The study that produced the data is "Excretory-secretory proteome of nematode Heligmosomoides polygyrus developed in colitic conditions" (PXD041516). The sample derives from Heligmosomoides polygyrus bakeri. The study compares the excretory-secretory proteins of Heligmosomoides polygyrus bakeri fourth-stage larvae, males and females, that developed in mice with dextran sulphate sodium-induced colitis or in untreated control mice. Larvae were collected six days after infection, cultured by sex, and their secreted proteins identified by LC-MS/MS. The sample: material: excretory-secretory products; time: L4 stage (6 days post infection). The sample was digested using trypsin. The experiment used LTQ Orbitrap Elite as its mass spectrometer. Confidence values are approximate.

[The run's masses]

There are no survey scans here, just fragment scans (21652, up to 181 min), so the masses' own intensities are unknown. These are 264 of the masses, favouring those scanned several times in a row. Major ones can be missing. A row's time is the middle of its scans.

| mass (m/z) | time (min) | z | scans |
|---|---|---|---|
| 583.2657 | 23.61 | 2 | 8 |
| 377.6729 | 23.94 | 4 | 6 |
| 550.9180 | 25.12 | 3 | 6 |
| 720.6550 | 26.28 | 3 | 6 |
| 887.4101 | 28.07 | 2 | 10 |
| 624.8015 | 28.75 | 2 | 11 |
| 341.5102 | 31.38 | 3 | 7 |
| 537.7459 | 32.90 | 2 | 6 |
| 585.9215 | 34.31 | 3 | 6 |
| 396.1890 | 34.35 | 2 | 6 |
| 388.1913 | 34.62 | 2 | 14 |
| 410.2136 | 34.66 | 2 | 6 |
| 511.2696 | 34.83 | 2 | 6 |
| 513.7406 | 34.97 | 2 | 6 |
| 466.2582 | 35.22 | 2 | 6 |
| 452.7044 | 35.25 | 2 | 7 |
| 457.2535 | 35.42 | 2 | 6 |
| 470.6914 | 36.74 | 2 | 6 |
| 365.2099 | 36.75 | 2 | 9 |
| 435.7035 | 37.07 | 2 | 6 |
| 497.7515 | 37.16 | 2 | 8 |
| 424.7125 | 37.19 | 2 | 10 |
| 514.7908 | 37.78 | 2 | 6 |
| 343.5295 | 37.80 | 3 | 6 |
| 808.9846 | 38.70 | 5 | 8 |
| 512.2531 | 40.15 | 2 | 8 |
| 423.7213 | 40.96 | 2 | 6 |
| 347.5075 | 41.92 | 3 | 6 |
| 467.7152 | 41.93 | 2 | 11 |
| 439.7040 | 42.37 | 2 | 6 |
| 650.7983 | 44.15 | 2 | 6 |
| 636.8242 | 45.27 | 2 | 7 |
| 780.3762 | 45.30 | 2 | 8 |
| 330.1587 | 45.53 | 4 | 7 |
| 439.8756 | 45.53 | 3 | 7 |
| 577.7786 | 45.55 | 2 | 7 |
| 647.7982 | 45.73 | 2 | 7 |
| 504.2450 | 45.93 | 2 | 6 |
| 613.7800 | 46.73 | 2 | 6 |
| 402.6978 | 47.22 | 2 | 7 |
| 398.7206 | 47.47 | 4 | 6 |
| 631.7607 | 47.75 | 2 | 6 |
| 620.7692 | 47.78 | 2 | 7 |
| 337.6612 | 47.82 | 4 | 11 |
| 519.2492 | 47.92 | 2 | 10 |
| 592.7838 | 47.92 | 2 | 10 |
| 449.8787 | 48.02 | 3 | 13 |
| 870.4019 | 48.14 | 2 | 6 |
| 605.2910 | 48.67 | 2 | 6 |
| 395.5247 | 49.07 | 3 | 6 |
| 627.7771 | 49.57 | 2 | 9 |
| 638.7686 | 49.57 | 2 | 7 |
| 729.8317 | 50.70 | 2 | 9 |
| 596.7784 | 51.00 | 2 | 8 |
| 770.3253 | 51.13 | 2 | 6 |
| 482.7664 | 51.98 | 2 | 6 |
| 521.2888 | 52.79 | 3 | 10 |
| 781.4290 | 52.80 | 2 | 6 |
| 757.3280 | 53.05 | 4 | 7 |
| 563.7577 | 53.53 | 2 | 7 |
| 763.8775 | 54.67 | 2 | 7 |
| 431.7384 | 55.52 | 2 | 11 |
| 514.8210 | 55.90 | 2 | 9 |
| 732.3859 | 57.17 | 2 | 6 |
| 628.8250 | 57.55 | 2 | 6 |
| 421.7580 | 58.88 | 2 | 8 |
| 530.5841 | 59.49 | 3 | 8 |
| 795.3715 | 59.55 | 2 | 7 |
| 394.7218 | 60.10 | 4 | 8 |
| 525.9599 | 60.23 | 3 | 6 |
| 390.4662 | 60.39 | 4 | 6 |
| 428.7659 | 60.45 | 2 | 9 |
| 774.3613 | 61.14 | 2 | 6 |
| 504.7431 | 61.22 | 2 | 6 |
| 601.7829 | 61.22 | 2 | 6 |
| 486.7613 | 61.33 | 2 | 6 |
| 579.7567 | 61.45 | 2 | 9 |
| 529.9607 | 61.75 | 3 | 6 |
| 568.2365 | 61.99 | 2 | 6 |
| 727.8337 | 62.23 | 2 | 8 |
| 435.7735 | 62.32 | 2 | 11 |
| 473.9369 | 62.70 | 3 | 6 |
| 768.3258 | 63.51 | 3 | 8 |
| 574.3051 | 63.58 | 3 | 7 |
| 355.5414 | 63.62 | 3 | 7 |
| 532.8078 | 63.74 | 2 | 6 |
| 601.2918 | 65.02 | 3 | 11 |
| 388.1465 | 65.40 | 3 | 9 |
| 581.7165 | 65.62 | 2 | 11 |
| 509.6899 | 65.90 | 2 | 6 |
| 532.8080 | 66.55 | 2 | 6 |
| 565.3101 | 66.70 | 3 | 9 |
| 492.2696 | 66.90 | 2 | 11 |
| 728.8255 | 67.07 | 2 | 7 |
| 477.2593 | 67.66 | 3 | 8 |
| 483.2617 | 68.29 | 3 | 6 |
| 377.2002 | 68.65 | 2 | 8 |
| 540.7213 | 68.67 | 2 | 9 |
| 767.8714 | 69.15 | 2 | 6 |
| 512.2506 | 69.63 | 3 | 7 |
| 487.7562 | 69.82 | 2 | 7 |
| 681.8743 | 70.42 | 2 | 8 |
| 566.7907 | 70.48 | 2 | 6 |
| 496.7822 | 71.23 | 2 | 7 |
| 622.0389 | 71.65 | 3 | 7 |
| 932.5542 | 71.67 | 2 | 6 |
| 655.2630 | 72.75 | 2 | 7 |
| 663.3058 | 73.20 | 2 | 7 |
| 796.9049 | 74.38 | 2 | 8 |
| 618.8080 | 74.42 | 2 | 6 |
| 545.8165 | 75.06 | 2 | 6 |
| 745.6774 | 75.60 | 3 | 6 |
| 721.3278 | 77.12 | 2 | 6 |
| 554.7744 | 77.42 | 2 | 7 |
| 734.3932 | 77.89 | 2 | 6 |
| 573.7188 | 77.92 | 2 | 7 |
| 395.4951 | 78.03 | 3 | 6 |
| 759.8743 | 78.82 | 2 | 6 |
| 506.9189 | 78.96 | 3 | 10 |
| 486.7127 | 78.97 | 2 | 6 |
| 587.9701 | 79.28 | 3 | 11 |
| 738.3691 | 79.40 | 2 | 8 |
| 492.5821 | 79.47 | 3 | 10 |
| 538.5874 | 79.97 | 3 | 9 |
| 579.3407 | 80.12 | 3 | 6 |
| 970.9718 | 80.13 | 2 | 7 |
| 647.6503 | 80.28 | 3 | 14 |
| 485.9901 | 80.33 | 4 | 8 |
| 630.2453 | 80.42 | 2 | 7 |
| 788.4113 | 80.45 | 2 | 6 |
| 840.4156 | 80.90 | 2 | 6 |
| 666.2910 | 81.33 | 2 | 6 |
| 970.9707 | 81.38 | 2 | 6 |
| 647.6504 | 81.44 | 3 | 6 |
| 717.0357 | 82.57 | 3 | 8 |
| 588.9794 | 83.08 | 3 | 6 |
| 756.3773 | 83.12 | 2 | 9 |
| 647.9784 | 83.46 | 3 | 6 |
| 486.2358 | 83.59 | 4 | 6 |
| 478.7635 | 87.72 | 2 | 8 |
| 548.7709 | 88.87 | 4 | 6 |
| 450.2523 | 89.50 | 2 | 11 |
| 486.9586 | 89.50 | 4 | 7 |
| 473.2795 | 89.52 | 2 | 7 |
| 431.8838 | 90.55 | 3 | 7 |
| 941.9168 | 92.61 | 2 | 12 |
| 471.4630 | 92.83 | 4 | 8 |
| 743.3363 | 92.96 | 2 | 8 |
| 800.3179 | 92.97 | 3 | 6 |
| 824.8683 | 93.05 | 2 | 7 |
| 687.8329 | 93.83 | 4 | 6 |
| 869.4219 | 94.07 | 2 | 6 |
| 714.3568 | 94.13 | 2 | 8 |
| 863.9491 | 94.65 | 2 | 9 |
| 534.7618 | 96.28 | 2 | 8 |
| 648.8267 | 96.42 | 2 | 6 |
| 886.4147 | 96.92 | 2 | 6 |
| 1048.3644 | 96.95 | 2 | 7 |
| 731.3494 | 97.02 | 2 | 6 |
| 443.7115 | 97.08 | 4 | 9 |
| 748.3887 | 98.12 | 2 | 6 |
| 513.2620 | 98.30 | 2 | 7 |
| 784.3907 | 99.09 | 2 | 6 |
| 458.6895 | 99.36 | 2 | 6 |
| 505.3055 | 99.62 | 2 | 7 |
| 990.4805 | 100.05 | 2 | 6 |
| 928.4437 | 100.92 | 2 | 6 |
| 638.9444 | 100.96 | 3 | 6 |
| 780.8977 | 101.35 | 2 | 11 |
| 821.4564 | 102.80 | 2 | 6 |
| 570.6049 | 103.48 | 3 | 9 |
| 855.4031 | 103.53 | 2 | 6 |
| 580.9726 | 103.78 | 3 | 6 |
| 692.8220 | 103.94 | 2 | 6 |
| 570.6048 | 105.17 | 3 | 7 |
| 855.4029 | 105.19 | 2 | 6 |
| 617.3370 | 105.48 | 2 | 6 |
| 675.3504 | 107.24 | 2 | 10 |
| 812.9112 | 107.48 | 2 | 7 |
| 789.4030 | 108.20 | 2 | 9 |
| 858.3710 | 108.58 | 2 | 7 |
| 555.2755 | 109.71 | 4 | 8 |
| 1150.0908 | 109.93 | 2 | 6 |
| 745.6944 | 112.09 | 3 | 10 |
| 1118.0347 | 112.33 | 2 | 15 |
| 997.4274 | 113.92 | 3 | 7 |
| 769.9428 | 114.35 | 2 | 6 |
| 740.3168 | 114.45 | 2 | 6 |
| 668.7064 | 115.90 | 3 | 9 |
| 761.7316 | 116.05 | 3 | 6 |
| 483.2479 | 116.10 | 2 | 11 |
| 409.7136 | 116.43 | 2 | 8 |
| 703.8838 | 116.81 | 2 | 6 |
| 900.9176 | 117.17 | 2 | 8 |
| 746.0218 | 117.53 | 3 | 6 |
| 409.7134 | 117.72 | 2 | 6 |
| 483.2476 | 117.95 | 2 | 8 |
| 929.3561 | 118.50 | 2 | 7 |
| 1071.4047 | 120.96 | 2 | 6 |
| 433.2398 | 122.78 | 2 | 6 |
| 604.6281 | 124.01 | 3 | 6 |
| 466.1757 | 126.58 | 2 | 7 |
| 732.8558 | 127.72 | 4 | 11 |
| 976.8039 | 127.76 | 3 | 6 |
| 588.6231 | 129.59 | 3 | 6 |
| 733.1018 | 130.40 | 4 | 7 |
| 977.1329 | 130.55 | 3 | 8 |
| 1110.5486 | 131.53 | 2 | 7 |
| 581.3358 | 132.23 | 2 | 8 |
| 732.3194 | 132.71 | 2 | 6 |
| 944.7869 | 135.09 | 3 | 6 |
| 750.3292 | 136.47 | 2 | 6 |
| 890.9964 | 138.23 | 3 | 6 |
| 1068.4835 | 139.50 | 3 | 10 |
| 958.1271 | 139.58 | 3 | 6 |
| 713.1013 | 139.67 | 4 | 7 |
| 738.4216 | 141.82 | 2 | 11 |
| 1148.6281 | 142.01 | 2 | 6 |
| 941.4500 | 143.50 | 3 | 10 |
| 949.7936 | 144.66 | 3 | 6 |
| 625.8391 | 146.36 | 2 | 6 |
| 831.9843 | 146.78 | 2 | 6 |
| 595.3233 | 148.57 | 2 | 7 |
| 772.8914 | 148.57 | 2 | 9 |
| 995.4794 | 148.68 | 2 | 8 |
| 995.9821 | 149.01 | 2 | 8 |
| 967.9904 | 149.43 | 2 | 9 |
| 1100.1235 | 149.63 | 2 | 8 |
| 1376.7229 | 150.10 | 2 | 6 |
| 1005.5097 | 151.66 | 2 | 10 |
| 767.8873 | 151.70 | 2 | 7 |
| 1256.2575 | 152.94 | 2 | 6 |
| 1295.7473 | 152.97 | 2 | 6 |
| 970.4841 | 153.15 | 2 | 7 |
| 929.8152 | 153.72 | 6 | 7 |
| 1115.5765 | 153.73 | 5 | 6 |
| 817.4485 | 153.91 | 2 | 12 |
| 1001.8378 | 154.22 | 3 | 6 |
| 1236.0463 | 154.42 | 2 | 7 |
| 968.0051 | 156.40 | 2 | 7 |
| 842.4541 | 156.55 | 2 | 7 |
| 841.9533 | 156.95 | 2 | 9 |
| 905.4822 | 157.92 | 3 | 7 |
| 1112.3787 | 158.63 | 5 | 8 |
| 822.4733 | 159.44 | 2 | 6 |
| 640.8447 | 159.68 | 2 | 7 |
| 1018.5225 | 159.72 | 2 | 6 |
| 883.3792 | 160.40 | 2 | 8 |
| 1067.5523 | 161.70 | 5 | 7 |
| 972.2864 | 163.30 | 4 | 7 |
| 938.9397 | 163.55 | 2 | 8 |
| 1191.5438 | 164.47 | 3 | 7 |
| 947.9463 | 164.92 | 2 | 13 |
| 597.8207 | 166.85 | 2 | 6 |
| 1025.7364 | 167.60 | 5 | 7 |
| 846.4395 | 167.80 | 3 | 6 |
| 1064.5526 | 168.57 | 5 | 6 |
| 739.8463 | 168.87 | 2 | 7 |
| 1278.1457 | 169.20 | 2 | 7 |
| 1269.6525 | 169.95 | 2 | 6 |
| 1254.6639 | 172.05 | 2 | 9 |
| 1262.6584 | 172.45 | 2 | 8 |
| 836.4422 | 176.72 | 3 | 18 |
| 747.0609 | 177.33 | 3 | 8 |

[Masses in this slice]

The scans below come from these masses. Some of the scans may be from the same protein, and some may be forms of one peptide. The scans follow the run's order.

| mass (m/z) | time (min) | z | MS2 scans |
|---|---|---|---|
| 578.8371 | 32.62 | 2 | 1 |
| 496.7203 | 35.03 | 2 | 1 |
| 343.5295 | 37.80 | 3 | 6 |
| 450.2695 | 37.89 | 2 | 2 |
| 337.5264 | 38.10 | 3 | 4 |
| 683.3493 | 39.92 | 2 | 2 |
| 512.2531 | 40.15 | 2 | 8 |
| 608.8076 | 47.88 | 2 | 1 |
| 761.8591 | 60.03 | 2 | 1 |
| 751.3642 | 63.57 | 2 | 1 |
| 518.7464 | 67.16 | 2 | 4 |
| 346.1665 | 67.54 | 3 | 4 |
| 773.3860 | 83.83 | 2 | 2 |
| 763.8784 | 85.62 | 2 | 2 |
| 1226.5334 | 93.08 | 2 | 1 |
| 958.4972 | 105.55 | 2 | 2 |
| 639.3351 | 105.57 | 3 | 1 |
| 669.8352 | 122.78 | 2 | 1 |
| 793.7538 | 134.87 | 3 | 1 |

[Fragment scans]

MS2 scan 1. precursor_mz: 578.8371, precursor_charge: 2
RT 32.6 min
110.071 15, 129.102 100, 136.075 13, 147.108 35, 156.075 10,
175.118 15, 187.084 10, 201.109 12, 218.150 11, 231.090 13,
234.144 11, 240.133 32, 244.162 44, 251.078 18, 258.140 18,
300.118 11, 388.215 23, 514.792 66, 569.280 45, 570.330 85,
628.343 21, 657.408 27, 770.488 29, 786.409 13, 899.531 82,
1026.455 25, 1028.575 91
Proposed peptide: KEELLRPGSK (prob. 0.99)
Fragment matches:
| m/z | ion |
|---|---|
| 129.102 | y1-H2O+ |
| 234.144 | y2+ |
| 240.133 | b2-H2O+ |
| 258.140 | b2+ |
| 388.215 | y4+ |
| 514.792 | y9++ |
| 570.330 | parent-NH3++ |
| 657.408 | y6+ |
| 770.488 | y7+ |
| 899.531 | y8+ |
| 1028.575 | y9+ |

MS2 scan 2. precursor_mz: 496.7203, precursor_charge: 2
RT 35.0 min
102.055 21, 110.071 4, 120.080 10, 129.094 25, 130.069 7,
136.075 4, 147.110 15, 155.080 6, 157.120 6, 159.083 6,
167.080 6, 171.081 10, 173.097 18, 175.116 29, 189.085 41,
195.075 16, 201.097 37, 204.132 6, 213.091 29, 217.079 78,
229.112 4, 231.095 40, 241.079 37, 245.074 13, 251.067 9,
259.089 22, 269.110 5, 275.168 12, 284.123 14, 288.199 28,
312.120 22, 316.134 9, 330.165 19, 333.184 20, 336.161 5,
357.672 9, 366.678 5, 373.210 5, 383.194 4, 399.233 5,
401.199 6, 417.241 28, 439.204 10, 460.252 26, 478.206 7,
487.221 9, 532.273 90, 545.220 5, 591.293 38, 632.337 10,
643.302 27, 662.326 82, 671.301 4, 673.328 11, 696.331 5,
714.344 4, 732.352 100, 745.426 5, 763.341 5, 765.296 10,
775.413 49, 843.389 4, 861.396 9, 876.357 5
Proposed peptide: EEAEDELR isolated at M+2 (prob. 0.90)
Fragment matches:
| m/z | ion |
|---|---|
| 102.055 | a1+ |
| 175.116 | y1+ |
| 231.095 | a2+ |
| 241.079 | b2-H2O+ |
| 259.089 | b2+ |
| 288.199 | y2+ |
| 312.120 | b3-H2O+ |
| 357.672 | y6-H2O++ |
| 366.678 | y6++ |
| 399.233 | y3-H2O+ |
| 417.241 | y3+ |
| 532.273 | y4+ |
| 643.302 | y5-H2O+ |
| 714.344 | y6-H2O+ |
| 732.352 | y6+ |
| 843.389 | y7-H2O+ |
| 861.396 | y7+ |

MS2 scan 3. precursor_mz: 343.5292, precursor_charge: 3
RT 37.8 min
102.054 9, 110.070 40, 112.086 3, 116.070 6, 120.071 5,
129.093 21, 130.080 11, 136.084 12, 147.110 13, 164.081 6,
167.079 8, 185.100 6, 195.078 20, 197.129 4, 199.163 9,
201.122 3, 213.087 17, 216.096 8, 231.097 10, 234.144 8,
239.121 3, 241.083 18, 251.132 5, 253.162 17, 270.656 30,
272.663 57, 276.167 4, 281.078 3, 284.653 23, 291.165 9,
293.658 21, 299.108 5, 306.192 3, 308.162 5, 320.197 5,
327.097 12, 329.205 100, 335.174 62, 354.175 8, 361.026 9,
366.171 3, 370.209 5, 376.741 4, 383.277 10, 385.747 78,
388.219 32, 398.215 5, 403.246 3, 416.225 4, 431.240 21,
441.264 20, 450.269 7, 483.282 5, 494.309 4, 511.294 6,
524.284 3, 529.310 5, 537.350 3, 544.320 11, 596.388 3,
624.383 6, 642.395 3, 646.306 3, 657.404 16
Relative to scan 1, the neutral mass is about 128.09 Da lighter. Recurring here: that scan's y2+, y4+ and y6+.
Proposed peptide: EELLRPGSK (prob. 0.99)
Fragment matches:
| m/z | ion |
|---|---|
| 102.054 | a1+ |
| 112.086 | R-NH3 immonium |
| 147.110 | y1+ |
| 231.097 | a2+ |
| 234.144 | y2+ |
| 241.083 | b2-H2O+ |
| 272.663 | y5++ |
| 291.165 | y3+ |
| 320.197 | y6-H2O++ |
| 329.205 | y6++ |
| 370.209 | y4-H2O+ |
| 376.741 | y7-H2O++ |
| 383.277 | int LLR |
| 385.747 | y7++ |
| 388.219 | y4+ |
| 398.215 | int RPGS |
| 441.264 | y8-H2O++ |
| 450.269 | y8++ |
| 544.320 | y5+ |
| 657.404 | y6+ |

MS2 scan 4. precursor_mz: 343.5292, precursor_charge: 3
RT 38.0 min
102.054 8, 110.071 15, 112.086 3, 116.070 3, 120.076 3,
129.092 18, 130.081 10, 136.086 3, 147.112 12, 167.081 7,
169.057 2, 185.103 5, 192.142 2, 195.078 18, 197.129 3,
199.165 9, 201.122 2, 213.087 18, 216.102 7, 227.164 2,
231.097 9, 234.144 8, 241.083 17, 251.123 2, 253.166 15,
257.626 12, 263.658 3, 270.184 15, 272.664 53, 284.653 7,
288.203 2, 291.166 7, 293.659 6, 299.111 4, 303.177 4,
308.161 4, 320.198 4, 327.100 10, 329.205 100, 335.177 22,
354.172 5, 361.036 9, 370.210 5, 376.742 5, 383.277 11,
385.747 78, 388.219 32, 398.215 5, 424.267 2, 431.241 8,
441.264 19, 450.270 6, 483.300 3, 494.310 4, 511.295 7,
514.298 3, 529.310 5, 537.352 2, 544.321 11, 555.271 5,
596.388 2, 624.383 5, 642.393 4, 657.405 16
Same precursor as scan 3 and at about the same time. The peaks in common include scan 3's y3+, y4+, y5+, y5++, y6+, y6++, y7++ and y8++.
Proposed peptide: EELLRPGSK (prob. 0.99)
Fragment matches:
| m/z | ion |
|---|---|
| 102.054 | a1+ |
| 112.086 | R-NH3 immonium |
| 147.112 | y1+ |
| 231.097 | a2+ |
| 234.144 | y2+ |
| 241.083 | b2-H2O+ |
| 263.658 | y5-H2O++ |
| 272.664 | y5++ |
| 291.166 | y3+ |
| 320.198 | y6-H2O++ |
| 329.205 | y6++ |
| 370.210 | y4-H2O+ |
| 376.742 | y7-H2O++ |
| 383.277 | int LLR |
| 385.747 | y7++ |
| 388.219 | y4+ |
| 398.215 | int RPGS |
| 424.267 | int LRPG |
| 441.264 | y8-H2O++ |
| 450.270 | y8++ |
| 544.321 | y5+ |
| 657.405 | y6+ |

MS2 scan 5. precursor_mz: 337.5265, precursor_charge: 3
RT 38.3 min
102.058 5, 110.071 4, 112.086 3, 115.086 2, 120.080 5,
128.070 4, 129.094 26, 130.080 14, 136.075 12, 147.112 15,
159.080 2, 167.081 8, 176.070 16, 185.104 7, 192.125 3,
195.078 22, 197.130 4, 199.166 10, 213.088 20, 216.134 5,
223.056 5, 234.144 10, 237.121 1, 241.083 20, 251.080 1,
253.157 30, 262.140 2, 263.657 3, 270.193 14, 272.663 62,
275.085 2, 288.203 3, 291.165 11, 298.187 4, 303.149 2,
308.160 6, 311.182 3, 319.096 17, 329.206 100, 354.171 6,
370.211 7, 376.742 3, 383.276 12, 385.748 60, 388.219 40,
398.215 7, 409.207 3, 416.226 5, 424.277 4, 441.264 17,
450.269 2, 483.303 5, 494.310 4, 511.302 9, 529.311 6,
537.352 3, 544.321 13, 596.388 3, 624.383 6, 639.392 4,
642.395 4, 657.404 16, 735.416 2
Against scan 3, the neutral mass is about 18.01 Da lighter. The peaks in common include scan 3's y2+, y3+, y4+, y5+, y5++, y6+, y6++ and y7++. Shifted by that mass, divided by the ion's charge: that scan's y8++ to 441.264.
Proposed peptide: EE(-18.01)LLRPGSK (prob. 0.50); E(-18.01)ELLRPGSK (prob. 0.35)
The doubt is over which residue is modified.
Fragment matches (best match):
| m/z | ion |
|---|---|
| 112.086 | R-NH3 immonium |
| 147.112 | y1+ |
| 213.088 | a2+ |
| 216.134 | y2-H2O+ |
| 234.144 | y2+ |
| 241.083 | b2+ |
| 263.657 | y5-H2O++ |
| 270.193 | int LR |
| 272.663 | y5++ |
| 291.165 | y3+ |
| 311.182 | int RPG |
| 329.206 | y6++ |
| 354.171 | b3+ |
| 370.211 | y4-H2O+ |
| 376.742 | y7-H2O++ |
| 383.276 | int LLR |
| 385.748 | y7++ |
| 388.219 | y4+ |
| 398.215 | int RPGS |
| 441.264 | y8++ |
| 494.310 | int E(-18.01)LLR |
| 544.321 | y5+ |
| 639.392 | y6-H2O+ |
| 657.404 | y6+ |

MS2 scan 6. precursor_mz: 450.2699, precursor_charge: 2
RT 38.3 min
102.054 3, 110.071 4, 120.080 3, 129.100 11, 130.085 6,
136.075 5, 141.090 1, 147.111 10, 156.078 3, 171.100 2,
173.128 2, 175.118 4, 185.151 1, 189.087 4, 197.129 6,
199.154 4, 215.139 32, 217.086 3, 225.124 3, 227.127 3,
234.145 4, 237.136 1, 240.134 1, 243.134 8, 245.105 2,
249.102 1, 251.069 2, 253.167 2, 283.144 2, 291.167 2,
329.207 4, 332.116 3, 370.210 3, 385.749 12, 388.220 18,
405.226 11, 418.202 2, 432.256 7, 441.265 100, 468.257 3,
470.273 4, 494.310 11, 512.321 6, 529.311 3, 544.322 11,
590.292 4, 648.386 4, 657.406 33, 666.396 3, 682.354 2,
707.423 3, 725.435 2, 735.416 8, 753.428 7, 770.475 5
Against scan 3, the neutral mass is about 129.04 Da lighter. Recurring here: scan 3's y1+, y2+, y3+, y4+, y5+, y6+, y6++ and y7++.
Proposed peptide: ELLRPGSK (prob. 0.99)
Fragment matches:
| m/z | ion |
|---|---|
| 102.054 | a1+ |
| 130.085 | y1-NH3+ |
| 147.111 | y1+ |
| 215.139 | a2+ |
| 225.124 | b2-H2O+ |
| 234.145 | y2+ |
| 243.134 | b2+ |
| 291.167 | y3+ |
| 329.207 | y6++ |
| 370.210 | y4-H2O+ |
| 385.749 | y7++ |
| 388.220 | y4+ |
| 441.265 | parent-H2O++ |
| 494.310 | b4-H2O+ |
| 512.321 | b4+ |
| 544.322 | y5+ |
| 648.386 | b6-H2O+ |
| 657.406 | y6+ |
| 666.396 | b6+ |
| 725.435 | a7+ |
| 735.416 | b7-H2O+ |
| 753.428 | b7+ |

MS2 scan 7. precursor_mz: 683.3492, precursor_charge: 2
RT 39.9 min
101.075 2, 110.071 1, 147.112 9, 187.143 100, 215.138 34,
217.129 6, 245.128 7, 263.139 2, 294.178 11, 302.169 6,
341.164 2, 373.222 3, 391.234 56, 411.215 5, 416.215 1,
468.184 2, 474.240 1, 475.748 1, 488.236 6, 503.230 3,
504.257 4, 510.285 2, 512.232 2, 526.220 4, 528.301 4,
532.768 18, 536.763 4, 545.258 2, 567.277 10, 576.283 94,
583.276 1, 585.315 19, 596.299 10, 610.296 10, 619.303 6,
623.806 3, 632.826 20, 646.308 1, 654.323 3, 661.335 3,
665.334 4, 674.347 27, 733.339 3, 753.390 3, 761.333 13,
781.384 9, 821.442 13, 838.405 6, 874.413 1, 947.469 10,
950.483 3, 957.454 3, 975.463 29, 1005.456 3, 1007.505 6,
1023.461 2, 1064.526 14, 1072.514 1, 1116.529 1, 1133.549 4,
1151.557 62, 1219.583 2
Proposed peptide: LTSNDTTLIEMK (prob. 0.30); something else (prob. 0.70)
Fragment matches:
| m/z | ion |
|---|---|
| 147.112 | y1+ |
| 187.143 | a2+ |
| 215.138 | b2+ |
| 302.169 | b3+ |
| 416.215 | b4+ |
| 475.748 | y8++ |
| 532.768 | y9++ |
| 567.277 | y10-H2O++ |
| 576.283 | y10++ |
| 674.347 | parent-H2O++ |
| 733.339 | b7+ |
| 950.483 | y8+ |
| 1064.526 | y9+ |
| 1133.549 | y10-H2O+ |
| 1151.557 | y10+ |
| 1219.583 | b11+ |

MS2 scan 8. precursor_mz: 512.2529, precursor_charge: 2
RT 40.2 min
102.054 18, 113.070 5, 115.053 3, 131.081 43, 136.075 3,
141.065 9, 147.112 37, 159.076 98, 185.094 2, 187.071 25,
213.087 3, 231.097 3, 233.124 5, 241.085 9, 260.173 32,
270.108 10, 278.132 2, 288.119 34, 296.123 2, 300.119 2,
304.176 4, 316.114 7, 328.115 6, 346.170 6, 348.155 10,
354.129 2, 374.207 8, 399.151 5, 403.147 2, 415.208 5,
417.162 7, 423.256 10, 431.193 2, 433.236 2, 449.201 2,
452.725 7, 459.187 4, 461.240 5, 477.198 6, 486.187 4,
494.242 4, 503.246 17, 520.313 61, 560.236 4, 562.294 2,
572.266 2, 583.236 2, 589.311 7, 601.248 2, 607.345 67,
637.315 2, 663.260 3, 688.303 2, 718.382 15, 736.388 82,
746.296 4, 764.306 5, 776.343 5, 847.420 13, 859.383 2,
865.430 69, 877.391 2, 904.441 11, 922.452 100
Proposed peptide: TGEESPYIK (prob. 0.99)
Fragment matches:
| m/z | ion |
|---|---|
| 102.054 | E immonium |
| 131.081 | a2+ |
| 136.075 | Y immonium |
| 141.065 | b2-H2O+ |
| 147.112 | y1+ |
| 159.076 | b2+ |
| 185.094 | int SP |
| 187.071 | int GE |
| 270.108 | b3-H2O+ |
| 288.119 | b3+ |
| 304.176 | y5++ |
| 316.114 | int GEE |
| 348.155 | int SPY |
| 374.207 | int PYI |
| 399.151 | b4-H2O+ |
| 403.147 | int GEES |
| 417.162 | b4+ |
| 423.256 | y3+ |
| 452.725 | y8-H2O++ |
| 461.240 | int SPYI |
| 477.198 | int ESPY |
| 486.187 | b5-H2O+ |
| 503.246 | parent-H2O++ |
| 520.313 | y4+ |
| 583.236 | b6-H2O+ |
| 601.248 | b6+ |
| 607.345 | y5+ |
| 718.382 | y6-H2O+ |
| 736.388 | y6+ |
| 746.296 | b7-H2O+ |
| 764.306 | b7+ |
| 847.420 | y7-H2O+ |
| 859.383 | b8-H2O+ |
| 865.430 | y7+ |
| 877.391 | b8+ |
| 904.441 | y8-H2O+ |
| 922.452 | y8+ |

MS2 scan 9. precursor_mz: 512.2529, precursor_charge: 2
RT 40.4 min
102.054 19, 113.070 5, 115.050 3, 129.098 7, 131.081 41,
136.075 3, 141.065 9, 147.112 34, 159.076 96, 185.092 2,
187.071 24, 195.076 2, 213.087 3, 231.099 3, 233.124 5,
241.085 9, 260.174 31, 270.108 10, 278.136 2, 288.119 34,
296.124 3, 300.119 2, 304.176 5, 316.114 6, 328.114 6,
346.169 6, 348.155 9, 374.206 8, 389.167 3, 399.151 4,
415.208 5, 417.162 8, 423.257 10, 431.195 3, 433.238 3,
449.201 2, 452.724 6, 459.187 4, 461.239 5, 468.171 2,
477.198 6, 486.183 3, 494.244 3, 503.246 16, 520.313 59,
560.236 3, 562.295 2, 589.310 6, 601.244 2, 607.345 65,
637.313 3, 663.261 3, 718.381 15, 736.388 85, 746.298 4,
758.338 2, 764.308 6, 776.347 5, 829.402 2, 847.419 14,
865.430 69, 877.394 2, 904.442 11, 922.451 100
The same precursor as scan 8 and at about the same time. The peaks in common include scan 8's y1+, y3+, y4+, y5+, y5++, y6+, y7+ and y8+.
Proposed peptide: TGEESPYIK (prob. 0.99)
Fragment matches:
| m/z | ion |
|---|---|
| 102.054 | E immonium |
| 131.081 | a2+ |
| 136.075 | Y immonium |
| 141.065 | b2-H2O+ |
| 147.112 | y1+ |
| 159.076 | b2+ |
| 185.092 | int SP |
| 187.071 | int GE |
| 270.108 | b3-H2O+ |
| 288.119 | b3+ |
| 304.176 | y5++ |
| 316.114 | int GEE |
| 348.155 | int SPY |
| 374.206 | int PYI |
| 389.167 | a4+ |
| 399.151 | b4-H2O+ |
| 417.162 | b4+ |
| 423.257 | y3+ |
| 452.724 | y8-H2O++ |
| 461.239 | int SPYI |
| 477.198 | int ESPY |
| 486.183 | b5-H2O+ |
| 503.246 | parent-H2O++ |
| 520.313 | y4+ |
| 601.244 | b6+ |
| 607.345 | y5+ |
| 718.381 | y6-H2O+ |
| 736.388 | y6+ |
| 746.298 | b7-H2O+ |
| 764.308 | b7+ |
| 847.419 | y7-H2O+ |
| 865.430 | y7+ |
| 877.394 | b8+ |
| 904.442 | y8-H2O+ |
| 922.451 | y8+ |

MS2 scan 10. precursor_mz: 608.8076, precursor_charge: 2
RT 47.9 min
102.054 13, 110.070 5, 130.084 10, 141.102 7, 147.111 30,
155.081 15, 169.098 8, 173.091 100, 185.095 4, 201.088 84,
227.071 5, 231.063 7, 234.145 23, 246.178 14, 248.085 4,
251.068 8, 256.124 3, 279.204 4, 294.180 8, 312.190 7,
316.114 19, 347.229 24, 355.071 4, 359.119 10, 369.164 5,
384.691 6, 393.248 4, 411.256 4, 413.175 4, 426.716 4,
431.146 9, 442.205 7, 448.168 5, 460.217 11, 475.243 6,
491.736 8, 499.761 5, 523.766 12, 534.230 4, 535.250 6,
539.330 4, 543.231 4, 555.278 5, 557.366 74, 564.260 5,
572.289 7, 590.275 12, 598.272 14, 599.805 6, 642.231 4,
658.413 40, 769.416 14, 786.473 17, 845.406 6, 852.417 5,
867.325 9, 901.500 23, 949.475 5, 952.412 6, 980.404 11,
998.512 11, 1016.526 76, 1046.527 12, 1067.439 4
Proposed peptide: AEDDQTPLTVK (prob. 0.99)
Fragment matches:
| m/z | ion |
|---|---|
| 102.054 | E immonium |
| 147.111 | y1+ |
| 173.091 | a2+ |
| 201.088 | b2+ |
| 231.063 | int DD |
| 246.178 | y2+ |
| 294.180 | int TPL-H2O |
| 312.190 | int TPL |
| 316.114 | b3+ |
| 347.229 | y3+ |
| 359.119 | int DDQ |
| 499.761 | y9-H2O++ |
| 557.366 | y5+ |
| 599.805 | parent-H2O++ |
| 642.231 | b6-H2O+ |
| 658.413 | y6+ |
| 786.473 | y7+ |
| 901.500 | y8+ |
| 998.512 | y9-H2O+ |
| 1016.526 | y9+ |

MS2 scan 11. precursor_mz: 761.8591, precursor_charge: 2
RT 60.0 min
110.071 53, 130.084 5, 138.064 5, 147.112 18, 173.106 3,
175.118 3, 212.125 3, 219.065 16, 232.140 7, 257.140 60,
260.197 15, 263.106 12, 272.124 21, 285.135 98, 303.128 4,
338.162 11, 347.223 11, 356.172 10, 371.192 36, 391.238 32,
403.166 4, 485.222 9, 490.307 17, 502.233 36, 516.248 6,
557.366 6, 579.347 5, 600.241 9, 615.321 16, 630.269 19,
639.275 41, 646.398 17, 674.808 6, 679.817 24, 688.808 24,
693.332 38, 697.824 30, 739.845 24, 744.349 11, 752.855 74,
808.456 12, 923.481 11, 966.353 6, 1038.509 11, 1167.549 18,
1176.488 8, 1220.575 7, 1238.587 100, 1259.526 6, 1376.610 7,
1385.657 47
Proposed peptide: HFAEDDQTPLTVK and a sodium ion in place of a proton (+21.982 Da), position not fixed by the fragments (prob. 0.90)
Fragment matches:
| m/z | ion |
|---|---|
| 110.071 | H immonium |
| 147.112 | y1+ |
| 257.140 | a2+ |
| 285.135 | b2+ |
| 338.162 | b3-H2O+ |
| 356.172 | b3+ |
| 557.366 | y5+ |
| 600.241 | b5+ |
| 630.269 | b11-H2O++ |
| 639.275 | b11++ |
| 688.808 | b12++ |
| 693.332 | y12++ |
| 752.855 | parent-H2O++ |
| 923.481 | y8+ |
| 966.353 | b8+ |
| 1038.509 | y9+ |
| 1167.549 | y10+ |
| 1176.488 | b10+ |
| 1220.575 | y11-H2O+ |
| 1238.587 | y11+ |
| 1259.526 | b11-H2O+ |
| 1376.610 | b12+ |
| 1385.657 | y12+ |

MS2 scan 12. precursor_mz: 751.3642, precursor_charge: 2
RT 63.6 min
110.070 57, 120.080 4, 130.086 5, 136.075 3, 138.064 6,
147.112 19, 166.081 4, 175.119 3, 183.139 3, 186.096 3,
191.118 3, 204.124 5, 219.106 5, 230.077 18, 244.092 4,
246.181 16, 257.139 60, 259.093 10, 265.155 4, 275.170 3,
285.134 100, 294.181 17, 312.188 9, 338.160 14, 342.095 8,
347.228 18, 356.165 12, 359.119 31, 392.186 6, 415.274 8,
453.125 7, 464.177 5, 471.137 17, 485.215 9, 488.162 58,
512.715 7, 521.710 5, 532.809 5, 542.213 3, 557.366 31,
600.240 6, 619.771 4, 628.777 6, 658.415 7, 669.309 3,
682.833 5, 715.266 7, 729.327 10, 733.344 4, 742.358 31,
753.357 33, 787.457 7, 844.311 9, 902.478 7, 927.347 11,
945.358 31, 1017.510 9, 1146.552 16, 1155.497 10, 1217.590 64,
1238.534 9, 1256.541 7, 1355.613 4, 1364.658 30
Compared with scan 11, the neutral mass is about 20.99 Da lighter. Shared peaks include that scan's b2+, b5+, y1+ and y5+. Moved by the same mass, divided by the ion's charge: that scan's b8+ to 945.358, b10+ to 1155.497, b11++ to 628.777, b12+ to 1355.613, y8+ to 902.478.
Proposed peptide: HFAEDDQ(+0.98)TPLTVK (prob. 0.99)
Fragment matches:
| m/z | ion |
|---|---|
| 110.070 | H immonium |
| 120.080 | F immonium |
| 130.086 | y1-NH3+ |
| 147.112 | y1+ |
| 246.181 | y2+ |
| 257.139 | a2+ |
| 285.134 | b2+ |
| 338.160 | b3-H2O+ |
| 347.228 | y3+ |
| 464.177 | b8-H2O++ |
| 485.215 | b4+ |
| 521.710 | b9++ |
| 557.366 | y5+ |
| 600.240 | b5+ |
| 619.771 | b11-H2O++ |
| 628.777 | b11++ |
| 658.415 | y6+ |
| 669.309 | b12-H2O++ |
| 682.833 | y12++ |
| 715.266 | b6+ |
| 742.358 | parent-H2O++ |
| 787.457 | y7+ |
| 844.311 | b7+ |
| 902.478 | y8+ |
| 927.347 | b8-H2O+ |
| 945.358 | b8+ |
| 1017.510 | y9+ |
| 1146.552 | y10+ |
| 1155.497 | b10+ |
| 1217.590 | y11+ |
| 1238.534 | b11-H2O+ |
| 1256.541 | b11+ |
| 1355.613 | b12+ |
| 1364.658 | y12+ |

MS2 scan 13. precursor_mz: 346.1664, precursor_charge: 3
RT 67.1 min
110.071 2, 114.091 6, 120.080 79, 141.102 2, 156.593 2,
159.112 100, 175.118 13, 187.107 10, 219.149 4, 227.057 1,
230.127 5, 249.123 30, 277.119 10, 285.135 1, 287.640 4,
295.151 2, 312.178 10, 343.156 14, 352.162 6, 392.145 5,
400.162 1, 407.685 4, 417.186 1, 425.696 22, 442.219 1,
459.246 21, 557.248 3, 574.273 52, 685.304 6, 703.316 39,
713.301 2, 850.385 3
Proposed peptide: SVFEDFHR (prob. 0.99)
Fragment matches:
| m/z | ion |
|---|---|
| 110.071 | H immonium |
| 120.080 | F immonium |
| 156.593 | y2++ |
| 159.112 | a2+ |
| 175.118 | y1+ |
| 187.107 | b2+ |
| 230.127 | y3++ |
| 249.123 | int FE-CO |
| 277.119 | int FE |
| 285.135 | int FH |
| 287.640 | y4++ |
| 295.151 | y2-NH3+ |
| 312.178 | y2+ |
| 343.156 | y5-H2O++ |
| 352.162 | y5++ |
| 392.145 | int FED |
| 400.162 | int DFH |
| 417.186 | y6-NH3++ |
| 425.696 | y6++ |
| 442.219 | y3-NH3+ |
| 459.246 | y3+ |
| 557.248 | y4-NH3+ |
| 574.273 | y4+ |
| 685.304 | y5-H2O+ |
| 703.316 | y5+ |
| 850.385 | y6+ |

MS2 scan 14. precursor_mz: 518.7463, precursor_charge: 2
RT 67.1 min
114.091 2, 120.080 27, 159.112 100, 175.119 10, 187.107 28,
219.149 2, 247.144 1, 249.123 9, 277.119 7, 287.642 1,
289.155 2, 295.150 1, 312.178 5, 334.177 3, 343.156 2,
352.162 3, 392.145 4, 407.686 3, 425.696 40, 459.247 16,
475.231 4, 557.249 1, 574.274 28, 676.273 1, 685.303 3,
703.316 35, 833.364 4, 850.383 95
The same neutral mass as scan 13, at another charge and at about the same time. Recurring here: scan 13's y2+, y3+, y4+, y4++, y5+, y5++, y6+ and y6++.
Proposed peptide: SVFEDFHR (prob. 0.99)
Fragment matches:
| m/z | ion |
|---|---|
| 120.080 | F immonium |
| 159.112 | a2+ |
| 175.119 | y1+ |
| 187.107 | b2+ |
| 219.149 | int VF-CO |
| 247.144 | int VF |
| 249.123 | int FE-CO |
| 277.119 | int FE |
| 287.642 | y4++ |
| 295.150 | y2-NH3+ |
| 312.178 | y2+ |
| 334.177 | b3+ |
| 343.156 | y5-H2O++ |
| 352.162 | y5++ |
| 392.145 | int FED |
| 425.696 | y6++ |
| 459.247 | y3+ |
| 475.231 | y7++ |
| 557.249 | y4-NH3+ |
| 574.274 | y4+ |
| 685.303 | y5-H2O+ |
| 703.316 | y5+ |
| 833.364 | y6-NH3+ |
| 850.383 | y6+ |

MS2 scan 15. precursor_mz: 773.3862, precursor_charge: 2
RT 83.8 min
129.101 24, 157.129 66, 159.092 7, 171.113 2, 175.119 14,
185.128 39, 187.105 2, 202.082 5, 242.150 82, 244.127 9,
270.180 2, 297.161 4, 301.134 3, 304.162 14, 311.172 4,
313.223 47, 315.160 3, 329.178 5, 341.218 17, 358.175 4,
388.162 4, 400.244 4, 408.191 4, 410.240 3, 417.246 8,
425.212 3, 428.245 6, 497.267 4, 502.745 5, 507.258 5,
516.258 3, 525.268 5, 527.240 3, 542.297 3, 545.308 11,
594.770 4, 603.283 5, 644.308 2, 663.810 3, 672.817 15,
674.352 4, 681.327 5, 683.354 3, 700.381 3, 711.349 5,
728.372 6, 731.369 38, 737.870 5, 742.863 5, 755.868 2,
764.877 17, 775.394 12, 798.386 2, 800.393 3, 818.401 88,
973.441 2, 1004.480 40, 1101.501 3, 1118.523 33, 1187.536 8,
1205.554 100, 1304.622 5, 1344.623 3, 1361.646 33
Proposed peptide: AIGVSNWSGEQIER (prob. 0.99)
Fragment matches:
| m/z | ion |
|---|---|
| 159.092 | W immonium |
| 171.113 | int IG |
| 175.119 | y1+ |
| 185.128 | b2+ |
| 202.082 | int SN |
| 242.150 | b3+ |
| 244.127 | int GVS |
| 270.180 | int IGV |
| 304.162 | y2+ |
| 313.223 | a4+ |
| 341.218 | b4+ |
| 358.175 | int GVSN |
| 388.162 | int SNW |
| 410.240 | b5-H2O+ |
| 417.246 | y3+ |
| 502.745 | y8++ |
| 525.268 | b6-NH3+ |
| 542.297 | b6+ |
| 545.308 | y4+ |
| 594.770 | y10-NH3++ |
| 603.283 | y10++ |
| 644.308 | y11-NH3++ |
| 672.817 | y12-NH3++ |
| 674.352 | y5+ |
| 681.327 | y12++ |
| 700.381 | a7+ |
| 711.349 | b7-NH3+ |
| 728.372 | b7+ |
| 731.369 | y6+ |
| 737.870 | y13++ |
| 764.877 | parent-NH3++ |
| 798.386 | b8-NH3+ |
| 800.393 | y7-H2O+ |
| 818.401 | y7+ |
| 1004.480 | y8+ |
| 1101.501 | y9-NH3+ |
| 1118.523 | y9+ |
| 1187.536 | y10-H2O+ |
| 1205.554 | y10+ |
| 1304.622 | y11+ |
| 1344.623 | y12-NH3+ |
| 1361.646 | y12+ |

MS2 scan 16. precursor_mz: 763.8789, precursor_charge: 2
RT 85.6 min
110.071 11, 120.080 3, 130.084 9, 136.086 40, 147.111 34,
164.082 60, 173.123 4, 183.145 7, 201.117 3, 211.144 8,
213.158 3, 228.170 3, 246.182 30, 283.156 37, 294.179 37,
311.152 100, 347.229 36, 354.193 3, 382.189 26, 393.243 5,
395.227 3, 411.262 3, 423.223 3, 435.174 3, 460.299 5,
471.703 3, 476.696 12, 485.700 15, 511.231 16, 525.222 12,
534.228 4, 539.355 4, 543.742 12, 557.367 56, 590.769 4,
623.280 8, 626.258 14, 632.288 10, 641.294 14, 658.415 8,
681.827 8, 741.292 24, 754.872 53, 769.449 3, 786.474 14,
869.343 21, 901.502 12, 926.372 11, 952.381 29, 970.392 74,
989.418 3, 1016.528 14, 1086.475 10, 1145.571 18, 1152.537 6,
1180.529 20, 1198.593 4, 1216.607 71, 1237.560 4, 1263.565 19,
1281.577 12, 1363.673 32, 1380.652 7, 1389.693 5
Relative to scan 11, this peptide measures about 4.04 Da heavier. Recurring here: scan 11's y1+ and y5+. Shifted by that mass, divided by the ion's charge: scan 11's b8+ to 970.392, b10+ to 1180.529, b11++ to 641.294, b12+ to 1380.652.
Proposed peptide: (+26.02)-HFAEDDQTPLTVK (prob. 0.55); something else (prob. 0.45)
Fragment matches:
| m/z | ion |
|---|---|
| 110.071 | H immonium |
| 120.080 | F immonium |
| 136.086 | a1+ |
| 147.111 | y1+ |
| 164.082 | b1+ |
| 211.144 | int PL |
| 228.170 | y2-H2O+ |
| 246.182 | y2+ |
| 283.156 | a2+ |
| 311.152 | b2+ |
| 347.229 | y3+ |
| 354.193 | a3+ |
| 382.189 | b3+ |
| 411.262 | int PLTV |
| 435.174 | b7++ |
| 476.696 | b8-H2O++ |
| 485.700 | b8++ |
| 511.231 | b4+ |
| 525.222 | b9-H2O++ |
| 534.228 | b9++ |
| 539.355 | y5-H2O+ |
| 557.367 | y5+ |
| 590.769 | b10++ |
| 626.258 | b5+ |
| 632.288 | b11-H2O++ |
| 641.294 | b11++ |
| 658.415 | y6+ |
| 681.827 | b12-H2O++ |
| 741.292 | b6+ |
| 754.872 | parent-H2O++ |
| 769.449 | y7-NH3+ |
| 786.474 | y7+ |
| 869.343 | b7+ |
| 901.502 | y8+ |
| 952.381 | b8-H2O+ |
| 970.392 | b8+ |
| 1016.528 | y9+ |
| 1145.571 | y10+ |
| 1152.537 | a10+ |
| 1180.529 | b10+ |
| 1198.593 | y11-H2O+ |
| 1216.607 | y11+ |
| 1263.565 | b11-H2O+ |
| 1281.577 | b11+ |
| 1363.673 | y12+ |
| 1380.652 | b12+ |

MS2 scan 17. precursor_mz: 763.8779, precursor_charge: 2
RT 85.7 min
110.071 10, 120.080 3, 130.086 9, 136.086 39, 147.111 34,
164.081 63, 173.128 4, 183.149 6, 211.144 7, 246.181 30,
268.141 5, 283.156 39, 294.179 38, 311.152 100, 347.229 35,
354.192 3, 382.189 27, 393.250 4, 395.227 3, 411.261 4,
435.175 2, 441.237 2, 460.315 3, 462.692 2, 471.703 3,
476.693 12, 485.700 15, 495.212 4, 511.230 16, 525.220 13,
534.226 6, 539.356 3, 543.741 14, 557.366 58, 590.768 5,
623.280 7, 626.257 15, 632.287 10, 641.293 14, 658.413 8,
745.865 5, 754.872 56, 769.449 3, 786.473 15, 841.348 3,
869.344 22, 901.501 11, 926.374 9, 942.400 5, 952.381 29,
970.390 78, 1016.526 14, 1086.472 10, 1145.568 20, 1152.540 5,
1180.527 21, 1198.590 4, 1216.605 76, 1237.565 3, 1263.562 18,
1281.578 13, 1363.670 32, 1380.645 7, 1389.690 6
Against scan 11, the neutral mass is about 4.04 Da heavier. The peaks in common include scan 11's y1+ and y5+. Shifted by that mass, divided by the ion's charge: that scan's b8+ to 970.390, b10+ to 1180.527, b11++ to 641.293, b12+ to 1380.645.
Proposed peptide: (+26.02)-HFAEDDQTPLTVK (prob. 0.50); something else (prob. 0.50)
Fragment matches:
| m/z | ion |
|---|---|
| 110.071 | H immonium |
| 120.080 | F immonium |
| 130.086 | y1-NH3+ |
| 136.086 | a1+ |
| 147.111 | y1+ |
| 164.081 | b1+ |
| 183.149 | int PL-CO |
| 211.144 | int PL |
| 246.181 | y2+ |
| 283.156 | a2+ |
| 311.152 | b2+ |
| 347.229 | y3+ |
| 354.192 | a3+ |
| 382.189 | b3+ |
| 411.261 | int PLTV |
| 435.175 | b7++ |
| 460.315 | y4+ |
| 476.693 | b8-H2O++ |
| 485.700 | b8++ |
| 511.230 | b4+ |
| 525.220 | b9-H2O++ |
| 534.226 | b9++ |
| 539.356 | y5-H2O+ |
| 557.366 | y5+ |
| 590.768 | b10++ |
| 626.257 | b5+ |
| 632.287 | b11-H2O++ |
| 641.293 | b11++ |
| 658.413 | y6+ |
| 754.872 | parent-H2O++ |
| 769.449 | y7-NH3+ |
| 786.473 | y7+ |
| 841.348 | a7+ |
| 869.344 | b7+ |
| 901.501 | y8+ |
| 942.400 | a8+ |
| 952.381 | b8-H2O+ |
| 970.390 | b8+ |
| 1016.526 | y9+ |
| 1145.568 | y10+ |
| 1152.540 | a10+ |
| 1180.527 | b10+ |
| 1198.590 | y11-H2O+ |
| 1216.605 | y11+ |
| 1263.562 | b11-H2O+ |
| 1281.578 | b11+ |
| 1363.670 | y12+ |
| 1380.645 | b12+ |

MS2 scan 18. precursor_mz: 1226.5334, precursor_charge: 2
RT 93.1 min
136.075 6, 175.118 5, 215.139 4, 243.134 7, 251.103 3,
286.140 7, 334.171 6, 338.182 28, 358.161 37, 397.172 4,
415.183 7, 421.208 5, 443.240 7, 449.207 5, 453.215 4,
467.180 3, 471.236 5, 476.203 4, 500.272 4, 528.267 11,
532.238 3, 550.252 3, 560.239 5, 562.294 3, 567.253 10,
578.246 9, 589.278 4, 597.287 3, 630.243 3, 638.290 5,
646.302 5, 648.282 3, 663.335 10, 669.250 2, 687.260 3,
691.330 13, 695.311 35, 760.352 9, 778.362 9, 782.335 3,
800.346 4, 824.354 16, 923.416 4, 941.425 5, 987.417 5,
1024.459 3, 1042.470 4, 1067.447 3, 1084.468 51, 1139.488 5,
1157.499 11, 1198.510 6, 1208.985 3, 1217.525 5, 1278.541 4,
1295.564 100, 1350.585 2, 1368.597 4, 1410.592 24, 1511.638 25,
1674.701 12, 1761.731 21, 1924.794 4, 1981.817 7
Proposed peptide: LEDLGYSYTDPNPYEGANDYR (prob. 0.75); something else (prob. 0.25)
Fragment matches:
| m/z | ion |
|---|---|
| 136.075 | Y immonium |
| 175.118 | y1+ |
| 215.139 | a2+ |
| 243.134 | b2+ |
| 251.103 | int YS |
| 286.140 | int DLG |
| 338.182 | y2+ |
| 358.161 | b3+ |
| 415.183 | int EDLG |
| 421.208 | int LGYS |
| 467.180 | int SYTD |
| 500.272 | a5+ |
| 528.267 | b5+ |
| 567.253 | y4+ |
| 638.290 | y5+ |
| 648.282 | y11++ |
| 663.335 | a6+ |
| 691.330 | b6+ |
| 695.311 | y6+ |
| 760.352 | b7-H2O+ |
| 778.362 | b7+ |
| 824.354 | y7+ |
| 923.416 | b8-H2O+ |
| 941.425 | b8+ |
| 987.417 | y8+ |
| 1024.459 | b9-H2O+ |
| 1042.470 | b9+ |
| 1067.447 | y9-NH3+ |
| 1084.468 | y9+ |
| 1139.488 | b10-H2O+ |
| 1157.499 | b10+ |
| 1198.510 | y10+ |
| 1217.525 | parent-H2O++ |
| 1278.541 | y11-NH3+ |
| 1295.564 | y11+ |
| 1350.585 | b12-H2O+ |
| 1368.597 | b12+ |
| 1410.592 | y12+ |
| 1511.638 | y13+ |
| 1674.701 | y14+ |
| 1761.731 | y15+ |
| 1924.794 | y16+ |
| 1981.817 | y17+ |

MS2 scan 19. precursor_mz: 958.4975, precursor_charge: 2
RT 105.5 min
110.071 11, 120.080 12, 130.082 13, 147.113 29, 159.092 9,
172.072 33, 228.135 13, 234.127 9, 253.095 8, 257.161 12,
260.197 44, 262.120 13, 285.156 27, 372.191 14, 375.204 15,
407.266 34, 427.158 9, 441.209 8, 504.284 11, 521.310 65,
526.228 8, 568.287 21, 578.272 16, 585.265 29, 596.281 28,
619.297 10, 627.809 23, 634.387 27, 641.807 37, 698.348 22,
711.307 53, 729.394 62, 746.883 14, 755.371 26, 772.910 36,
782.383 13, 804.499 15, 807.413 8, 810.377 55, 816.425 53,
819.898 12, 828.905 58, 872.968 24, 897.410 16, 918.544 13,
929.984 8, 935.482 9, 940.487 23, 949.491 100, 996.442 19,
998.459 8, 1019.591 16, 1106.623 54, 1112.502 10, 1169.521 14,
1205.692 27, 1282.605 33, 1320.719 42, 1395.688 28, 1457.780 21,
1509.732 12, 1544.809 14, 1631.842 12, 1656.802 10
Proposed peptide: GNISSHDVSTNGLINFIK (prob. 0.99)
Fragment matches:
| m/z | ion |
|---|---|
| 110.071 | H immonium |
| 120.080 | F immonium |
| 147.113 | y1+ |
| 172.072 | b2+ |
| 228.135 | int NI |
| 253.095 | int HD |
| 257.161 | a3+ |
| 260.197 | y2+ |
| 262.120 | int NF |
| 285.156 | b3+ |
| 372.191 | b4+ |
| 375.204 | int INF |
| 407.266 | y3+ |
| 427.158 | int SSHD |
| 441.209 | b5-H2O+ |
| 504.284 | y4-NH3+ |
| 521.310 | y4+ |
| 568.287 | a6+ |
| 578.272 | b6-H2O+ |
| 585.265 | b12++ |
| 596.281 | b6+ |
| 641.807 | b13++ |
| 698.348 | b14++ |
| 711.307 | b7+ |
| 729.394 | y13++ |
| 755.371 | b15++ |
| 772.910 | y14++ |
| 782.383 | a8+ |
| 804.499 | y7+ |
| 807.413 | y15-H2O++ |
| 810.377 | b8+ |
| 816.425 | y15++ |
| 819.898 | b16-H2O++ |
| 828.905 | b16++ |
| 872.968 | y16++ |
| 897.410 | b9+ |
| 918.544 | y8+ |
| 929.984 | y17++ |
| 949.491 | parent-H2O++ |
| 998.459 | b10+ |
| 1019.591 | y9+ |
| 1106.623 | y10+ |
| 1112.502 | b11+ |
| 1169.521 | b12+ |
| 1205.692 | y11+ |
| 1282.605 | b13+ |
| 1320.719 | y12+ |
| 1395.688 | b14+ |
| 1457.780 | y13+ |
| 1509.732 | b15+ |
| 1544.809 | y14+ |
| 1631.842 | y15+ |
| 1656.802 | b16+ |

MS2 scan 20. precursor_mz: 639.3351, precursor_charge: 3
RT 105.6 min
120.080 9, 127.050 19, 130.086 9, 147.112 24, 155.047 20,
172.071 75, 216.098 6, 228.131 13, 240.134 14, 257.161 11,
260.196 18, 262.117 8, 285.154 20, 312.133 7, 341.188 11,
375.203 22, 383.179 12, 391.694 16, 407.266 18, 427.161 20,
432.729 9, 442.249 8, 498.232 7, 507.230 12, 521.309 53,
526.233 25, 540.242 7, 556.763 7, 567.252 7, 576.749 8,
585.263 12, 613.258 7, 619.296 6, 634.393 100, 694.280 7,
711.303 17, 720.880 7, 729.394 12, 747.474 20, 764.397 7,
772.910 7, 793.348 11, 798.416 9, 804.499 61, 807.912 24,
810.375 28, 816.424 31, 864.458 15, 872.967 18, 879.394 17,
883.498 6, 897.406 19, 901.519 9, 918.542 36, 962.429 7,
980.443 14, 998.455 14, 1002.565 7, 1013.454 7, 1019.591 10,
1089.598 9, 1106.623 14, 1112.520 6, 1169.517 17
The same neutral mass as scan 19, at another charge and at about the same time. The peaks in common include scan 19's y7+, y8+, y9+, y10+, y13++, y14++, y15++ and y16++.
Proposed peptide: GNISSHDVSTNGLINFIK (prob. 0.99)
Fragment matches:
| m/z | ion |
|---|---|
| 120.080 | F immonium |
| 130.086 | y1-NH3+ |
| 147.112 | y1+ |
| 155.047 | b2-NH3+ |
| 172.071 | b2+ |
| 216.098 | int TN |
| 257.161 | a3+ |
| 260.196 | y2+ |
| 262.117 | int NF |
| 285.154 | b3+ |
| 312.133 | int SSH |
| 375.203 | int INF |
| 407.266 | y3+ |
| 427.161 | int SSHD |
| 521.309 | y4+ |
| 576.749 | b12-NH3++ |
| 585.263 | b12++ |
| 634.393 | y5+ |
| 694.280 | b7-NH3+ |
| 711.303 | b7+ |
| 720.880 | y13-NH3++ |
| 729.394 | y13++ |
| 747.474 | y6+ |
| 764.397 | y14-NH3++ |
| 772.910 | y14++ |
| 793.348 | b8-NH3+ |
| 804.499 | y7+ |
| 807.912 | y15-NH3++ |
| 810.375 | b8+ |
| 816.424 | y15++ |
| 864.458 | y16-NH3++ |
| 872.967 | y16++ |
| 879.394 | b9-H2O+ |
| 897.406 | b9+ |
| 901.519 | y8-NH3+ |
| 918.542 | y8+ |
| 980.443 | b10-H2O+ |
| 998.455 | b10+ |
| 1002.565 | y9-NH3+ |
| 1019.591 | y9+ |
| 1089.598 | y10-NH3+ |
| 1106.623 | y10+ |
| 1169.517 | b12+ |

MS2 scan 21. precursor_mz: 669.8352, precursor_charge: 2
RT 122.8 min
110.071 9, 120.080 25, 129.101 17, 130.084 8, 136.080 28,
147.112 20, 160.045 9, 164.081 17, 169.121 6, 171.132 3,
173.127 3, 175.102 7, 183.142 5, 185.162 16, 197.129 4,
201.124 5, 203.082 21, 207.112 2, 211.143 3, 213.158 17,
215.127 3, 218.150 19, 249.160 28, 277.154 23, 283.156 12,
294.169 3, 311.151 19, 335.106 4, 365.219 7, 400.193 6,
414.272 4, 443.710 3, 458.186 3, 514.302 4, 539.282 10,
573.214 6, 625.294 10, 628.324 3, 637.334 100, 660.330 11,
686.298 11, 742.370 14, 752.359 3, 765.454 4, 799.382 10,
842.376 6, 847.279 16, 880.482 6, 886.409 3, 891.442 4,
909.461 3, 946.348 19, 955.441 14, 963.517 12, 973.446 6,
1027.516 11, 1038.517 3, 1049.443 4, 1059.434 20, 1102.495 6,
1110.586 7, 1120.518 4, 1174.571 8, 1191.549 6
Proposed peptide: not identified

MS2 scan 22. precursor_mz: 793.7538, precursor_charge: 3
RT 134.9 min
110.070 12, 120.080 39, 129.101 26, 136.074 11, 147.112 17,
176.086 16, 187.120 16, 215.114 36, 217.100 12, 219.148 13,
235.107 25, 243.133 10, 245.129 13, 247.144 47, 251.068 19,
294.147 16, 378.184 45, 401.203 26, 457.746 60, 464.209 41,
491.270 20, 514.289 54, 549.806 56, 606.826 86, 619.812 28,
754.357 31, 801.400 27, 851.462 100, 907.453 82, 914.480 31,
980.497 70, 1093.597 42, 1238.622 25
Proposed peptide: N(+0.98)GLHHQILLANFLAQTEALM(+15.99)K (prob. 0.65); NGLHHQ(+0.98)ILLANFLAQTEALM(+15.99)K (prob. 0.15); something else (prob. 0.20)
The doubt is over which residue is modified.
Fragment matches (best match):
| m/z | ion |
|---|---|
| 110.070 | H immonium |
| 120.080 | F immonium |
| 129.101 | y1-H2O+ |
| 147.112 | y1+ |
| 294.147 | y2+ |
| 401.203 | b7++ |
| 457.746 | b8++ |
| 514.289 | b9++ |
| 549.806 | b10++ |
| 606.826 | b11++ |
| 801.400 | b7+ |
| 907.453 | y8+ |
| 914.480 | b8+ |

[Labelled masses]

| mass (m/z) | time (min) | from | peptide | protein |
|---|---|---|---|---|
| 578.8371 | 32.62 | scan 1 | KEELLRPGSK | Inhibitor_I29 domain-containing protein (A0A183F3W3) |
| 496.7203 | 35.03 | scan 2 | EEAEDELR isolated at M+2 | Glucose-6-phosphate isomerase (A0A3P8AVX7) |
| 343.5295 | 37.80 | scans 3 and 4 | EELLRPGSK | Inhibitor_I29 domain-containing protein (A0A183F3W3) |
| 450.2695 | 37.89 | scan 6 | ELLRPGSK | Inhibitor_I29 domain-containing protein (A0A183F3W3) |
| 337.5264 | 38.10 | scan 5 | EE(-18.01)LLRPGSK (site uncertain) | Inhibitor_I29 domain-containing protein (A0A183F3W3) |
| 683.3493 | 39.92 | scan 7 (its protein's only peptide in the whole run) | LTSNDTTLIEMK (only a guess) | Phlebovirus_G2 domain-containing protein (A0A183FUE8), if the peptide is right (rests on one peptide) |
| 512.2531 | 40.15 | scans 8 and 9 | TGEESPYIK | Inhibitor_I29 domain-containing protein (A0A183F3W3) |
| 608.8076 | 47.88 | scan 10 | AEDDQTPLTVK | Inhibitor_I29 domain-containing protein (A0A183F3W3) |
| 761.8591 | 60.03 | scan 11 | HFAEDDQTPLTVK with a sodium ion in place of a proton (+21.982 Da) (unlocalised) | Inhibitor_I29 domain-containing protein (A0A183F3W3) |
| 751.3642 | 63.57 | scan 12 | HFAEDDQ(+0.98)TPLTVK | Inhibitor_I29 domain-containing protein (A0A183F3W3) |
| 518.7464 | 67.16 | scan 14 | SVFEDFHR | Inhibitor_I29 domain-containing protein (A0A183F3W3) |
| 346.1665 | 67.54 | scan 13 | SVFEDFHR | Inhibitor_I29 domain-containing protein (A0A183F3W3) |
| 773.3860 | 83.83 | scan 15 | AIGVSNWSGEQIER | NADP-dependent oxidoreductase domain-containing protein (A0A3P8F2C7) |
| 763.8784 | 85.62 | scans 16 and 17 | (+26.02)-HFAEDDQTPLTVK (uncertain) | Inhibitor_I29 domain-containing protein (A0A183F3W3), if the peptide is right |
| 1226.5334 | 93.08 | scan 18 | LEDLGYSYTDPNPYEGANDYR (uncertain) | - |
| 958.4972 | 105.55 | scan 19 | GNISSHDVSTNGLINFIK | Glucose-6-phosphate isomerase (A0A3P8AVX7) |
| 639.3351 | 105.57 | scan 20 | GNISSHDVSTNGLINFIK | Glucose-6-phosphate isomerase (A0A3P8AVX7) |
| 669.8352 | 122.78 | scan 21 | not assigned | - |
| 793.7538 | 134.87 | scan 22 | N(+0.98)GLHHQILLANFLAQTEALM(+15.99)K (uncertain) | Glucose-6-phosphate isomerase (A0A3P8AVX7), if the peptide is right |

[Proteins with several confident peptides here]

- Scans 1, 3, 4, 5, 6, 8, 9, 10, 11, 12, 13 and 14: 7 peptides of Inhibitor_I29 domain-containing protein (HPBE_LOCUS856, A0A183F3W3). These scans cover residues 30-37, 53-71 and 77-89 of its 143 residues. Scans 16 and 17 may belong here too.
- Scans 2, 19 and 20: 2 peptides of Glucose-6-phosphate isomerase (HPBE_LOCUS20202, A0A3P8AVX7). These scans cover residues 442-449 and 532-549 of its 551 residues. Scan 22 may belong here too.